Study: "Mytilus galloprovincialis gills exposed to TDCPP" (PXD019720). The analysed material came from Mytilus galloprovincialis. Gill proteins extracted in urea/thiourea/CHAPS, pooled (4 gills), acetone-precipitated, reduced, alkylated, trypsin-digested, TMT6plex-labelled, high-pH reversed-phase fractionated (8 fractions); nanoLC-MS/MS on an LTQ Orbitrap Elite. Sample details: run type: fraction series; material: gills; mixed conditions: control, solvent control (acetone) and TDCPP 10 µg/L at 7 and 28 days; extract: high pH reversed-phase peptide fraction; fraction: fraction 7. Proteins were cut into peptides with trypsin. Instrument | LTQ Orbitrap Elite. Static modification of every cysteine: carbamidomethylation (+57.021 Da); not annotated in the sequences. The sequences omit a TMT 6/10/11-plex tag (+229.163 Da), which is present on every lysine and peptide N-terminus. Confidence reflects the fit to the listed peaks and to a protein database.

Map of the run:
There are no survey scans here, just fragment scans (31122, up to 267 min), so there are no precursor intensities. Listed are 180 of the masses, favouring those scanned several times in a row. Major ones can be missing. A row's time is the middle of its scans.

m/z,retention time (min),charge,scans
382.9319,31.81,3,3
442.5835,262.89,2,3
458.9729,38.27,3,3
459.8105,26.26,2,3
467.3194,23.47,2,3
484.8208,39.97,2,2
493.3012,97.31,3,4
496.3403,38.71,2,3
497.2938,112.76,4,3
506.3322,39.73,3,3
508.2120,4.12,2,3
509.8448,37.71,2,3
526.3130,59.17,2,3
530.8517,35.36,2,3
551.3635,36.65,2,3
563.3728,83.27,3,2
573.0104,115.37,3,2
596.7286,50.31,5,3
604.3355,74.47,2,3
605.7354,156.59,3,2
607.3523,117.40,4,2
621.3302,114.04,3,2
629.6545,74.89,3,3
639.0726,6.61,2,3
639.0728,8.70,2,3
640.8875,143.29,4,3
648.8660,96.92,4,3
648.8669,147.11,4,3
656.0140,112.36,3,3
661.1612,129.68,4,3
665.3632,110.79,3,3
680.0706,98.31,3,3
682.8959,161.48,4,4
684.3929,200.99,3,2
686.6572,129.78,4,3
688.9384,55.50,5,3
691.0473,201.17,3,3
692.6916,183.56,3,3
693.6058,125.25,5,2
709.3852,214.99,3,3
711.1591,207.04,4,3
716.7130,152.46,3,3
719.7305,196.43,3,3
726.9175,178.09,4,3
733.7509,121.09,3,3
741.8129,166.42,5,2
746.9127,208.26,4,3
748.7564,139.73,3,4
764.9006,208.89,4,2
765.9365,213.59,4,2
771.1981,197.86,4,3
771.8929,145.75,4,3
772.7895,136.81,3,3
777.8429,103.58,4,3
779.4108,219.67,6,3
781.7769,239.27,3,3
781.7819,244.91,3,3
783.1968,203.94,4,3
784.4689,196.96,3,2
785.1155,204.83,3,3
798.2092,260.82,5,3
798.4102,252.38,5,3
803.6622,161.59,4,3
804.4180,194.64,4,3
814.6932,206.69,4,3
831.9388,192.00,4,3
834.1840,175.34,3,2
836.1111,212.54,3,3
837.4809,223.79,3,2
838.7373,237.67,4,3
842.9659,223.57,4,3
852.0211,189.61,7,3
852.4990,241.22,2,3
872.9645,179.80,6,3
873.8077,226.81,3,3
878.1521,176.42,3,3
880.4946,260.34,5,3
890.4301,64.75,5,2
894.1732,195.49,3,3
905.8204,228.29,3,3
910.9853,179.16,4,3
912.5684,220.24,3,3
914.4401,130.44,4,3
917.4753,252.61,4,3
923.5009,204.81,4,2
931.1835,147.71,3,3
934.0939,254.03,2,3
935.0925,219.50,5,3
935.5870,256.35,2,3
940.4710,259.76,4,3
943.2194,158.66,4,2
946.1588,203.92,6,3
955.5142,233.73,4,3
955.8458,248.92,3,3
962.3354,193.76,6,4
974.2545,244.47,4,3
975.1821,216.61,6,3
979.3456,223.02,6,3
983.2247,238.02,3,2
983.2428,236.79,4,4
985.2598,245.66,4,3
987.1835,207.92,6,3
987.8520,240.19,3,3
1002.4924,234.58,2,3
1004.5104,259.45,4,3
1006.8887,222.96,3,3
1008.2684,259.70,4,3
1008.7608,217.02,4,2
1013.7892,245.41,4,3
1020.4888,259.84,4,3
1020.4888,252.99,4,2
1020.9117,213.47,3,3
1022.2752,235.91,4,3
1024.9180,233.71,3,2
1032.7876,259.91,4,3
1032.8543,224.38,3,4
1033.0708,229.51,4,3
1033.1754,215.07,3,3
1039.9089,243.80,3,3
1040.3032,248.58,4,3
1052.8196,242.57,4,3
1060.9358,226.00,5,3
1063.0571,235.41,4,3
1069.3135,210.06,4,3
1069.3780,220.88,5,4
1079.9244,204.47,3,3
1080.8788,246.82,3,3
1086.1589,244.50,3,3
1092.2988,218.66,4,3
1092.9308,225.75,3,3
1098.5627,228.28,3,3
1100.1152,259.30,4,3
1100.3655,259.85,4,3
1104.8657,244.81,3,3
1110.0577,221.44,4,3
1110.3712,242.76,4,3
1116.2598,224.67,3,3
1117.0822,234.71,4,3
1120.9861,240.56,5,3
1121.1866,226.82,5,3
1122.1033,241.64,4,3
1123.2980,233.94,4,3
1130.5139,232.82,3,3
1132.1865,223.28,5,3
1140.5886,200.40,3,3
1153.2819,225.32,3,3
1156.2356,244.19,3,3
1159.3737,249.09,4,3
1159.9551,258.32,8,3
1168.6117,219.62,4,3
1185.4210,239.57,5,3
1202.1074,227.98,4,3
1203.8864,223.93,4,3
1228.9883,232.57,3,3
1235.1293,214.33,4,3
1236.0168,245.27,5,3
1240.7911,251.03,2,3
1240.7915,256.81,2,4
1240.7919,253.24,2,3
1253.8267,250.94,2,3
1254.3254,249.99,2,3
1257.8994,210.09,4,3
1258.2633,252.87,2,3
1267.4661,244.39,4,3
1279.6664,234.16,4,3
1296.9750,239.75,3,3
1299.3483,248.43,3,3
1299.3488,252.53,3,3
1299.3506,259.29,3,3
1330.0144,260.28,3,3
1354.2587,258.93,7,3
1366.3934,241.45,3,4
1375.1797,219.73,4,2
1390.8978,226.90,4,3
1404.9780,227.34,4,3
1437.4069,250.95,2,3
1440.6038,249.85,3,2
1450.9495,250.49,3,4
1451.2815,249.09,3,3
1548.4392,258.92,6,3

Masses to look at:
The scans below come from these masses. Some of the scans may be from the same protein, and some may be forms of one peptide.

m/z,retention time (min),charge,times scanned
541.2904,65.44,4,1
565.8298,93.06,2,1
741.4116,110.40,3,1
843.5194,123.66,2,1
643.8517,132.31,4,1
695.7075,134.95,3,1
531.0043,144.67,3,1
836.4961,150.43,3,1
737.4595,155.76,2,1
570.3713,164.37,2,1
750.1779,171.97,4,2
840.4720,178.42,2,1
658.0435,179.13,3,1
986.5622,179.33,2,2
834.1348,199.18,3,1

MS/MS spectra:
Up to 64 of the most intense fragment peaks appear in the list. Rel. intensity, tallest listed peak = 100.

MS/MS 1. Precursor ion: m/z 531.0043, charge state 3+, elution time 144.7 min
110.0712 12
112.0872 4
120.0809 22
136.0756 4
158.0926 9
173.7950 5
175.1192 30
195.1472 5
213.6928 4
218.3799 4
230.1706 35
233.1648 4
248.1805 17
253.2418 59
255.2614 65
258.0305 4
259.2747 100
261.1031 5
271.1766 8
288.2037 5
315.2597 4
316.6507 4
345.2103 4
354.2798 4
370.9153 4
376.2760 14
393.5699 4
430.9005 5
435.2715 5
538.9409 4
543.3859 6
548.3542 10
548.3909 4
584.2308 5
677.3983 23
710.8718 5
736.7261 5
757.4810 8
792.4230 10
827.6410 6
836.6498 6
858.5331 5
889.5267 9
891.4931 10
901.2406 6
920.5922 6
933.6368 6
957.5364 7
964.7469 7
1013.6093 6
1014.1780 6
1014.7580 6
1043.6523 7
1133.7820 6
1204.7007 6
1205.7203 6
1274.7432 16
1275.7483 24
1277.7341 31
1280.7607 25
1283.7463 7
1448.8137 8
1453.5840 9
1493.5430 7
Ions assigned:
y1	175.12
y2	288.20
y3	435.27
y4	548.35
y5	677.40
y6	792.42
y7	891.49
b5	1043.65
y1-17	158.09
y2-17	271.18
a1	315.26
immonium R-17	112.09
immonium F	120.08
whole tag	230.17
Proposed peptides:
1. LKVDELFLR (high)
Protein: Serine/threonine-protein phosphatase 2A regulatory subunit B (MGAL_10B014927, A0A8B6F058)

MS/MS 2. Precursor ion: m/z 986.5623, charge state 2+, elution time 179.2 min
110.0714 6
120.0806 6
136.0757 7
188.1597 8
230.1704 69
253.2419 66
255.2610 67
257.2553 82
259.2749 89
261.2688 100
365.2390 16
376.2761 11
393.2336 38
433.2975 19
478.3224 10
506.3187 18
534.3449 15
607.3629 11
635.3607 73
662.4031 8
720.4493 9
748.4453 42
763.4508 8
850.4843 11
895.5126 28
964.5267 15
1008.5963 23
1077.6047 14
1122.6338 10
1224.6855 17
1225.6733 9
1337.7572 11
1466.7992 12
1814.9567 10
Ions assigned:
y1	376.28
y2	433.30
y3	534.34
y4	662.40
y5	763.45
y6	850.48
y7	964.53
y8	1077.60
y9	1224.69
y10	1337.76
y11	1466.80
b1	393.23
b2	506.32
b3	635.36
b4	748.45
b5	895.51
b6	1008.60
b7	1122.63
a1	365.24
a2	478.32
a3	607.36
a4	720.45
immonium F	120.08
immonium Y	136.08
whole tag	230.17
Proposed peptides:
1. YIELFLNSTQTGK (high)
Protein: Heterogeneous nuclear ribonucleoprotein F/H (MGAL_10B079349, A0A8B6DV60)

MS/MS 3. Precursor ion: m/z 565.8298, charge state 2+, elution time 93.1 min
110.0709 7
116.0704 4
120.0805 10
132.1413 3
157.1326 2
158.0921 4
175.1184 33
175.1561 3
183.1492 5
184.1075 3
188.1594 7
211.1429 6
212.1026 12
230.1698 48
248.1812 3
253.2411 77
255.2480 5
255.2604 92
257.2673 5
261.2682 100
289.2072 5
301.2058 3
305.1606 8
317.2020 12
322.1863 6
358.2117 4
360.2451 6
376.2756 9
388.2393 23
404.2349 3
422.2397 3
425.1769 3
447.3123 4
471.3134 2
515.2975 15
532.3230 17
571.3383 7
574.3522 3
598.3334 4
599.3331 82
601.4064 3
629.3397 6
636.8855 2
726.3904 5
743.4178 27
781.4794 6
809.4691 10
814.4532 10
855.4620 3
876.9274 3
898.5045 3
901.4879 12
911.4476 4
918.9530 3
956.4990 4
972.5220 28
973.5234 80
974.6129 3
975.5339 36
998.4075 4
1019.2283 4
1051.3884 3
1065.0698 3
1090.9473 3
Ions assigned:
y1	175.12
y2	322.19
y4	532.32
y6	743.42
y7	814.45
b1	317.20
b2	388.24
b4	599.33
b6	809.47
y1-17	158.09
y2-17	305.16
y4-17	515.30
y5-17	629.34
y6-17	726.39
a1	289.21
a2	360.25
a4	571.34
a6	781.48
int(PLF)	358.21
int(PNPL)	422.24
immonium F	120.08
whole tag	230.17
Proposed peptides:
1. SAPNPLFR (high)
Protein: Dynein heavy chain, axonemal (MGAL_10B063052, A0A8B6HBF9)

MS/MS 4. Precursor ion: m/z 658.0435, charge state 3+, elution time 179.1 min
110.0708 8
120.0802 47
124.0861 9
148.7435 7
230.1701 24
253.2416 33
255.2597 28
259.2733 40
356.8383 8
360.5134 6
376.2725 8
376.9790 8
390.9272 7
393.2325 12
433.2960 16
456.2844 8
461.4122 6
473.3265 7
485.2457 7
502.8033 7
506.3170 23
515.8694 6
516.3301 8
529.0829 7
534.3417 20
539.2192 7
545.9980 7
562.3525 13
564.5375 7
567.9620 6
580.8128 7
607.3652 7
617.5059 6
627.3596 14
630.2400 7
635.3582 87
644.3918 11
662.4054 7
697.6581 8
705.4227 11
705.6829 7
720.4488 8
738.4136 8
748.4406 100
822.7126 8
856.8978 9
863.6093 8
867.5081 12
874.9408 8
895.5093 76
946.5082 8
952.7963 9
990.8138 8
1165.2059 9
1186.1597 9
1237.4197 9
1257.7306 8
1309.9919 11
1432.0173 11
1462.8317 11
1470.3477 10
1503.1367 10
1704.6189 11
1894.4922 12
Same neutral mass as scan 2, in a different charge state and at about the same time. The peaks in common include scan 2's b2, b3, b4, b5, y1, y2, y3 and y4.
Ions assigned:
y1	376.27
y2	433.30
y3	534.34
y4	662.41
b1	393.23
b2	506.32
b3	635.36
b4	748.44
b5	895.51
y3-18	516.33
y4-18	644.39
y7-18	946.51
a3	607.37
a4	720.45
immonium F	120.08
whole tag	230.17
Proposed peptides:
1. YIELFLNSTQTGK (high)
Protein: Heterogeneous nuclear ribonucleoprotein F/H (MGAL_10B079349, A0A8B6DV60)

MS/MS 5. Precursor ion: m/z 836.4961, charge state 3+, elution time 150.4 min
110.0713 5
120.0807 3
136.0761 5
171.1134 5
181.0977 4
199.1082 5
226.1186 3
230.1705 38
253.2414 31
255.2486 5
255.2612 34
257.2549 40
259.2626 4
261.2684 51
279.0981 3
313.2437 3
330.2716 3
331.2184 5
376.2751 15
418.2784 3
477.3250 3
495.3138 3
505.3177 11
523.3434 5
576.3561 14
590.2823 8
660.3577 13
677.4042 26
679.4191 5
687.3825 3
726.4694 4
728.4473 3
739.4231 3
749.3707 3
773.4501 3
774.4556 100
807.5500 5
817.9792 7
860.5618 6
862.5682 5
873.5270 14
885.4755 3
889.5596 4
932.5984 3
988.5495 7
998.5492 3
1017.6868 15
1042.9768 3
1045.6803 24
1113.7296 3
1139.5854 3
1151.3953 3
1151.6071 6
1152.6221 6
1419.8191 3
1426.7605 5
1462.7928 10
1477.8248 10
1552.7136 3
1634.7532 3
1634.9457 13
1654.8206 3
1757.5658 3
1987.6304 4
Ions assigned:
y1	376.28
y2	505.32
y3	576.36
y4	677.40
y5	774.46
y6	873.53
y7	988.55
y8	1151.61
y11	1462.79
b1	331.22
b3(2+)	418.28
b4	932.60
b5	1045.68
b5(2+)	523.34
b10	1634.95
b10(2+)	817.98
a3	807.55
a5	1017.69
int(PT-28)	171.11
int(PT-18)	181.10
int(PT)	199.11
int(YD)	279.10
int(PTLYD)	590.28
immonium F	120.08
immonium Y	136.08
whole tag	230.17
Proposed peptides:
1. TFKPIPTLYDVPTAEK (high)
Protein: L-gulonate 3-dehydrogenase (MGAL_10B068546, A0A8B6BG73)

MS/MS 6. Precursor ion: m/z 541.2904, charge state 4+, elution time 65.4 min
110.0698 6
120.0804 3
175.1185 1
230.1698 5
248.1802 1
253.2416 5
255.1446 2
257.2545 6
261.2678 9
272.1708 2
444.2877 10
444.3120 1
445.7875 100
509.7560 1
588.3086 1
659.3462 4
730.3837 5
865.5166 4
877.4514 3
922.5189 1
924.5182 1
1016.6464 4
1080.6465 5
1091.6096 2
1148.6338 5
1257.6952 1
Ions assigned:
y1	175.12
y2	272.17
y5	588.31
y6	659.35
y7	730.38
y8	877.45
b3	865.52
b5	1091.61
b6	1148.63
y2-17	255.14
immonium H	110.07
immonium F	120.08
whole tag	230.17
Proposed peptides:
1. YKDPEGHFAASTQPR (high)
Protein: Hemimethylated DNA-binding domain-containing protein (MGAL_10B010139, A0A8B6BN01)

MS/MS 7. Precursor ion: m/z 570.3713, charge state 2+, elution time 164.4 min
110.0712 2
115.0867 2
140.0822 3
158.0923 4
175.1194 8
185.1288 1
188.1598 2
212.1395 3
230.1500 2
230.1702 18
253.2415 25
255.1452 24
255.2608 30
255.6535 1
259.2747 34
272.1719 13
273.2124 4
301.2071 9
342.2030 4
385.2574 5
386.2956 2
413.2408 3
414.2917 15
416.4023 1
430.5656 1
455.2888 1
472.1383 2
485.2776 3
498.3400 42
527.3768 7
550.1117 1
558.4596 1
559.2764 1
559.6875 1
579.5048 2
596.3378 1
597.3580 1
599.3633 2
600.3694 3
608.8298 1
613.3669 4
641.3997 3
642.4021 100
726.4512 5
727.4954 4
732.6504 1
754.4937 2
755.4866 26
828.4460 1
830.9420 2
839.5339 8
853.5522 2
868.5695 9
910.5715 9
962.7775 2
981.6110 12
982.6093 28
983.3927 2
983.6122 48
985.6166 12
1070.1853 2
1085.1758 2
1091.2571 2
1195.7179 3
Ions assigned:
y1	175.12
y2	272.17
y3	385.26
y4	498.34
y5	613.37
y6	726.45
y7	839.53
b1	301.21
b2	414.29
b3	527.38
b4	642.40
b5	755.49
b6	868.57
y1-17	158.09
y2-17	255.15
y5-17	596.34
a1	273.21
a2	386.30
a5	727.50
int(LLD)	342.20
int(LLDI)	455.29
whole tag	230.17
Proposed peptides:
1. ALLDILPR (high)
Protein: Caspase 2 (MGAL_10B042331, A0A8B6BZ93)

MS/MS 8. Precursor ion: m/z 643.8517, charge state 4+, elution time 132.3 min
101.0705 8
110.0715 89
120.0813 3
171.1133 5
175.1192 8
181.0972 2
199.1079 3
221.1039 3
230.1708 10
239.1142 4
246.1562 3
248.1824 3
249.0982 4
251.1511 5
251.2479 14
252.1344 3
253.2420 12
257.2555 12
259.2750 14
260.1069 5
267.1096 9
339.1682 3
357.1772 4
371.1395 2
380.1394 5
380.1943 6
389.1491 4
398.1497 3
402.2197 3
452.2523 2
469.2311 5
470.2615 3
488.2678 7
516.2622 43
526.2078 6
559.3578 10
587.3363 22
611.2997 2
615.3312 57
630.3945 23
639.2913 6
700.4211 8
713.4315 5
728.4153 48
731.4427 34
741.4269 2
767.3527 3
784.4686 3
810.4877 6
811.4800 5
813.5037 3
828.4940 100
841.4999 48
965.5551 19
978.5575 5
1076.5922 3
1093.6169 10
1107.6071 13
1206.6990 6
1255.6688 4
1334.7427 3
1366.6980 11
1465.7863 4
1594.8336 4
Ions assigned:
y1	175.12
y2	246.16
y5	559.36
y6	630.39
y7	731.44
y8	828.49
y9	965.56
y10	1093.62
y11	1206.70
y13	1465.79
y14	1594.83
b2	402.22
b3	516.26
b4	615.33
b5	728.42
b6	841.50
b7	978.56
b8	1107.61
b10	1366.70
y7-18	713.43
y8-18	810.49
y10-17	1076.59
a3	488.27
a4	587.34
a5	700.42
a6	813.50
int(PT-28)	171.11
int(PT-18)	181.10
int(PT)	199.11
int(HE-28)	239.11
int(HE-18)	249.10
int(LH)	251.15
int(MQ)	260.11
int(HE)	267.11
int(PTAS)	357.18
int(EMQ-18)	371.14
int(HEM-18)	380.14
int(LHE)	380.19
int(EMQ)	389.15
int(HEM)	398.15
int(PTASL)	470.26
int(HEMQ)	526.21
immonium Q	101.07
immonium H	110.07
whole tag	230.17
Proposed peptides:
1. DGNVLLHEMQIQHPTASLIAR (high)
Protein: T-complex protein 1 subunit zeta (MGAL_10B007667, A0A8B6F9J1)

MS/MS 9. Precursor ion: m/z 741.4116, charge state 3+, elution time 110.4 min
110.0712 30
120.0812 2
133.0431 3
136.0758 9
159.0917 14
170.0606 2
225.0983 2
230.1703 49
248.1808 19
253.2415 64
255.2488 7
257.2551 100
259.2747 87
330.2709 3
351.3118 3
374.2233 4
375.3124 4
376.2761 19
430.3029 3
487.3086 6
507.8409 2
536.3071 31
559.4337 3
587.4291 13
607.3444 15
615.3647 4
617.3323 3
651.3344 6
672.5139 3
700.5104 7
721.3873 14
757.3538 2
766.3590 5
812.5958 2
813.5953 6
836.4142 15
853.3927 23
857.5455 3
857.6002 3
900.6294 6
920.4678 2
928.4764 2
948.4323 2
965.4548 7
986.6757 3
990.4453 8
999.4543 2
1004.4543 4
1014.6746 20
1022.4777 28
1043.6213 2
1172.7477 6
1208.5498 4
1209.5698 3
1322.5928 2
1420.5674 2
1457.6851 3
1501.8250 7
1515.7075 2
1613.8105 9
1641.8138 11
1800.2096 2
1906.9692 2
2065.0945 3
Ions assigned:
y1	376.28
y2	536.31
y3	607.34
y4	721.39
y5	836.41
y6	965.45
y7	1022.48
y8	1208.55
y9	1322.59
b1	587.43
b2	700.51
b3	813.60
b4	900.63
b5	1014.67
b5(2+)	507.84
y6-17	948.43
a1	559.43
a2	672.51
a5	986.68
immonium C(cam)	133.04
immonium W	159.09
whole tag	230.17
Proposed peptides:
1. KILSNWGEDNACK (high)
Protein: Mesencephalic astrocyte-derived neurotrophic factor homolog (MGAL_10B080209, A0A8B6DAP3)

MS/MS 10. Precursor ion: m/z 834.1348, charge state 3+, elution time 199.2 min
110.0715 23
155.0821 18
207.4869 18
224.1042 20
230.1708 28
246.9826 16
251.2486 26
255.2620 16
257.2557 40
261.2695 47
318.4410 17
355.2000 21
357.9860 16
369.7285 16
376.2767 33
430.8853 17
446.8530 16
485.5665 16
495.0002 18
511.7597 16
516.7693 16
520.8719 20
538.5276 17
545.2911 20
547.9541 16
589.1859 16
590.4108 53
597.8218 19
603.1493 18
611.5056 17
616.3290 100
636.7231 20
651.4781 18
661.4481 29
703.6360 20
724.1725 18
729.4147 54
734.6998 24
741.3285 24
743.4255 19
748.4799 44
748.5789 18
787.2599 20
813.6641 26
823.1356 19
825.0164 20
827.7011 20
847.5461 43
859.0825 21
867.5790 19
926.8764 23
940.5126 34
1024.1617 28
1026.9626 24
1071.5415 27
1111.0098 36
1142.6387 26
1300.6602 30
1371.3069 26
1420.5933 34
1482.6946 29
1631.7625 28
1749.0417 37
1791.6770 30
Ions assigned:
y1	376.28
y3	590.41
y4	661.45
y5	748.48
y6	847.55
b2	545.29
b3	616.33
b4	729.41
b7	940.51
b8	1071.54
int(PGSL)	355.20
whole tag	230.17
Proposed peptides:
1. EWAIPGGMVEPGSLVSATIK (high)
Protein: ADP-ribose pyrophosphatase (MGAL_10B033370, A0A8B6BNP6)

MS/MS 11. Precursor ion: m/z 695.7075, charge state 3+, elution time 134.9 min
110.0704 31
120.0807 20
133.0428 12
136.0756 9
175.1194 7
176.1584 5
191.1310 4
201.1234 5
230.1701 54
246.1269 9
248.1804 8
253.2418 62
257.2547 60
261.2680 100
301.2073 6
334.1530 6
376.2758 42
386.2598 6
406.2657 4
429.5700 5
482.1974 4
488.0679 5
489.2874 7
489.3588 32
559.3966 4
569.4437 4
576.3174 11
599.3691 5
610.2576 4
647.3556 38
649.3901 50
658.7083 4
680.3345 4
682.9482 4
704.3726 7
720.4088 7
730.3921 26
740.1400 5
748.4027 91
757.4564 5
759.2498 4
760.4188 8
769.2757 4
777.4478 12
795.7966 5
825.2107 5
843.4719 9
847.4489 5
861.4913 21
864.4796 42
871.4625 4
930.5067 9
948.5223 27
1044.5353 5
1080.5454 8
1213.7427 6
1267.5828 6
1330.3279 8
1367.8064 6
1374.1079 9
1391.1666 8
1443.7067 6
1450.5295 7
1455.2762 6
Ions assigned:
y1	376.28
y2	489.36
y3	649.39
y4	777.45
y5	864.48
b1	301.21
b3	489.29
b4	576.32
b5	647.36
b6	748.40
b7	861.49
b8	948.52
y4-17	760.42
y5-17	847.45
b6-18	730.39
b7-18	843.47
b8-18	930.51
a6	720.41
int(LS)	201.12
immonium C(cam)	133.04
whole tag	230.17
Proposed peptides:
1. ATSSATLSCLSQCLK (high)
Protein: Oxysterol-binding protein (MGAL_10B039438, A0A8B6CT67)

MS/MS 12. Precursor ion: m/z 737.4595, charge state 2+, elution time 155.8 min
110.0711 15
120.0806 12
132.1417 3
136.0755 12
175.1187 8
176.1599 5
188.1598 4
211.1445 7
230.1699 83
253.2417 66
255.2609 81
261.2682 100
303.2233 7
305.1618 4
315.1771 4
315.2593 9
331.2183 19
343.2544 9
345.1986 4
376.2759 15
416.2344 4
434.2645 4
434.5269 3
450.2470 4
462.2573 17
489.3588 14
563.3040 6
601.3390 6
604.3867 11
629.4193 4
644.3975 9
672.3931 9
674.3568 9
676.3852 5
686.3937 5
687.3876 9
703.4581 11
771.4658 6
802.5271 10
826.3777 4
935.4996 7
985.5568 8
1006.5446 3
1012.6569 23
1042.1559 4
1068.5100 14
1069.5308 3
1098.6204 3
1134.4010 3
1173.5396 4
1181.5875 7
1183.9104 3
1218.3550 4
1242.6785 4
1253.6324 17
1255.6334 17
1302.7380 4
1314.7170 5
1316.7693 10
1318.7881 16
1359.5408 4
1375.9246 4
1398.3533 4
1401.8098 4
Ions assigned:
y1	376.28
y2	489.36
y3	604.39
y4	703.46
y5	802.53
y7	1012.66
b1	331.22
b2	462.26
b4	672.39
b5	771.47
b7	985.56
a1	303.22
a2	434.26
a4	644.40
whole tag	230.17
Proposed peptides:
1. TMPLVVDLK (high)
Protein: Dynein heavy chain, axonemal (MGAL_10B063052, A0A8B6HBF9)

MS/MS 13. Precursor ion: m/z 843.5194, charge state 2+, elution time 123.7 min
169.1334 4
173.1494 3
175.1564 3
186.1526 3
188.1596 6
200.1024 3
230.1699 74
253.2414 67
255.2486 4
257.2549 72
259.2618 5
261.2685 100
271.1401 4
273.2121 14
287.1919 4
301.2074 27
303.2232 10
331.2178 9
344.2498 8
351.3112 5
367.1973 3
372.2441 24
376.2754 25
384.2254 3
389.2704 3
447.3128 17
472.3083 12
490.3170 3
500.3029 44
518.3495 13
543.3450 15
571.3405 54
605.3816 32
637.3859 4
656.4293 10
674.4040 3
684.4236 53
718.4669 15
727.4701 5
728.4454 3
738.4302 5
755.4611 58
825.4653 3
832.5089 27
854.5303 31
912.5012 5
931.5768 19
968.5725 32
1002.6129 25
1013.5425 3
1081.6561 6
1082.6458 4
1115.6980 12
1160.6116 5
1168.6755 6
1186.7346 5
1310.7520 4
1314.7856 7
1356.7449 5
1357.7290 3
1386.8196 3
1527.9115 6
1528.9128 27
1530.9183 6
Ions assigned:
y1	376.28
y2	447.31
y3	518.35
y4	605.38
y5	718.47
y6	832.51
y7	931.58
y8	1002.61
y9	1115.70
y10	1186.73
y11	1314.79
b1	301.21
b2	372.24
b3	500.30
b4	571.34
b5	684.42
b6	755.46
b7	854.53
b8	968.57
b9	1081.66
b12	1310.75
b6-17	738.43
a1	273.21
a2	344.25
a3	472.31
a4	543.35
a5	656.43
a6	727.47
int(AQ)	200.10
int(AQA)	271.14
int(AQAL)	384.23
whole tag	230.17
Proposed peptides:
1. AAQALAVNISAAK (high)
Protein: T-complex protein 1 subunit zeta (MGAL_10B007667, A0A8B6F9J1)

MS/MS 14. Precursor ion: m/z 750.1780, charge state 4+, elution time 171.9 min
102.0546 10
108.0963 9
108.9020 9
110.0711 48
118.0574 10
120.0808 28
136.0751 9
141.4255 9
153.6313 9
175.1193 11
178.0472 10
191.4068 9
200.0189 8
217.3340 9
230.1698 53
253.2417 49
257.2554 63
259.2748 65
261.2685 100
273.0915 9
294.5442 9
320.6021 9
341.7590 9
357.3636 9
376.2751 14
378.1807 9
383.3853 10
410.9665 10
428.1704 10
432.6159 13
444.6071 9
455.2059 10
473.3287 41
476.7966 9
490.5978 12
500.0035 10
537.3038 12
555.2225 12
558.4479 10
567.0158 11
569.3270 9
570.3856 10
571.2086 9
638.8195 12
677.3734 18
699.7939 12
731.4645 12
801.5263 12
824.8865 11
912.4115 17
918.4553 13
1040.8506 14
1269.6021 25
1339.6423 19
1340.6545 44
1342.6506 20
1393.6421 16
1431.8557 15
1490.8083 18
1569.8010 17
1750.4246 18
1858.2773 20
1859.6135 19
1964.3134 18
Ions assigned: no ion series assigned
Proposed peptides: unassigned

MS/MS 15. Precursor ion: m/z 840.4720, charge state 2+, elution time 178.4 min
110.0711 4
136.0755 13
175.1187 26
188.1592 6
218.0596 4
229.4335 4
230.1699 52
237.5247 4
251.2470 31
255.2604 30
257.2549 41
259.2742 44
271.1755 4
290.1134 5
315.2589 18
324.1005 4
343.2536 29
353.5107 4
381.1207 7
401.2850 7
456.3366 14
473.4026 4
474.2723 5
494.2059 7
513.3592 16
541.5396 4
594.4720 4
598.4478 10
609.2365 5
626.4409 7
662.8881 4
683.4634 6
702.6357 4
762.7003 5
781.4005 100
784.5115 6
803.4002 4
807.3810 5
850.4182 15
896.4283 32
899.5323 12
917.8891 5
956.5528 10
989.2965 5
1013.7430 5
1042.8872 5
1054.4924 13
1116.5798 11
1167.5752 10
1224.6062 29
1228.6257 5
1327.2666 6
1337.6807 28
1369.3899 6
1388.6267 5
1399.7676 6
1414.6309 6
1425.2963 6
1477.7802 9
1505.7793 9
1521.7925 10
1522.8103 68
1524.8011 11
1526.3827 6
Ions assigned:
y1	175.12
y3	401.29
y6	781.40
y7	896.43
y9	1054.49
y10	1167.58
y11	1224.61
y12	1337.68
b1	343.25
b2	456.34
b3	513.36
b4	626.44
b5	683.46
b6	784.51
b7	899.53
b8	956.55
b9	1116.58
y2-17	271.18
a1	315.26
a4	598.45
int(GC)	218.06
int(CY)	324.10
int(GCY)	381.12
int(GCYL)	494.21
immonium Y	136.08
whole tag	230.17
Proposed peptides:
1. LLGIGTN[Deamidated]GCYLIR (high)
Protein: B-cell linker protein (MGAL_10B006980, A0A8B6CZQ8)

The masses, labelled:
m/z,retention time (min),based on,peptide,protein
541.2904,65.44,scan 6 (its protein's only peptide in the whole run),YKDPEGHFAASTQPR,Hemimethylated DNA-binding domain-containing protein (A0A8B6BN01) (rests on one peptide)
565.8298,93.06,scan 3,SAPNPLFR,"Dynein heavy chain, axonemal (A0A8B6HBF9)"
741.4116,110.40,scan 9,KILSNWGEDNACK,Mesencephalic astrocyte-derived neurotrophic factor homolog (A0A8B6DAP3)
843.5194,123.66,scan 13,AAQALAVNISAAK,T-complex protein 1 subunit zeta (A0A8B6F9J1)
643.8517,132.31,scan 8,DGNVLLHEMQIQHPTASLIAR,T-complex protein 1 subunit zeta (A0A8B6F9J1)
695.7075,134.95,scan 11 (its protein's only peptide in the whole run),ATSSATLSCLSQCLK,Oxysterol-binding protein (A0A8B6CT67) (rests on one peptide)
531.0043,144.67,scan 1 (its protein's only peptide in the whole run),LKVDELFLR,Serine/threonine-protein phosphatase 2A regulatory subunit B (A0A8B6F058) (rests on one peptide)
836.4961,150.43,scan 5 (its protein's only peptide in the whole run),TFKPIPTLYDVPTAEK,L-gulonate 3-dehydrogenase (A0A8B6BG73) (rests on one peptide)
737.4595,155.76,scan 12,TMPLVVDLK,"Dynein heavy chain, axonemal (A0A8B6HBF9)"
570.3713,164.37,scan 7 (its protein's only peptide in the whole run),ALLDILPR,Caspase 2 (A0A8B6BZ93) (rests on one peptide)
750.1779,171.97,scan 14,unknown,-
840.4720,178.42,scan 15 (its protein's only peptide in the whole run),LLGIGTN[Deamidated]GCYLIR,B-cell linker protein (A0A8B6CZQ8) (rests on one peptide)
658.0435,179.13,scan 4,YIELFLNSTQTGK,Heterogeneous nuclear ribonucleoprotein F/H (A0A8B6DV60)
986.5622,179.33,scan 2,YIELFLNSTQTGK,Heterogeneous nuclear ribonucleoprotein F/H (A0A8B6DV60)
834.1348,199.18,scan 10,EWAIPGGMVEPGSLVSATIK,ADP-ribose pyrophosphatase (A0A8B6BNP6)

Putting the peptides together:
- Scans 3 and 12: 2 peptides of Dynein heavy chain, axonemal (MGAL_10B063052, A0A8B6HBF9). These scans cover residues 964-971 and 1400-1408 of its 2006 residues.
- Scans 8 and 13: 2 peptides of T-complex protein 1 subunit zeta (MGAL_10B007667, A0A8B6F9J1). These scans cover residues 16-28 and 59-79 of its 531 residues.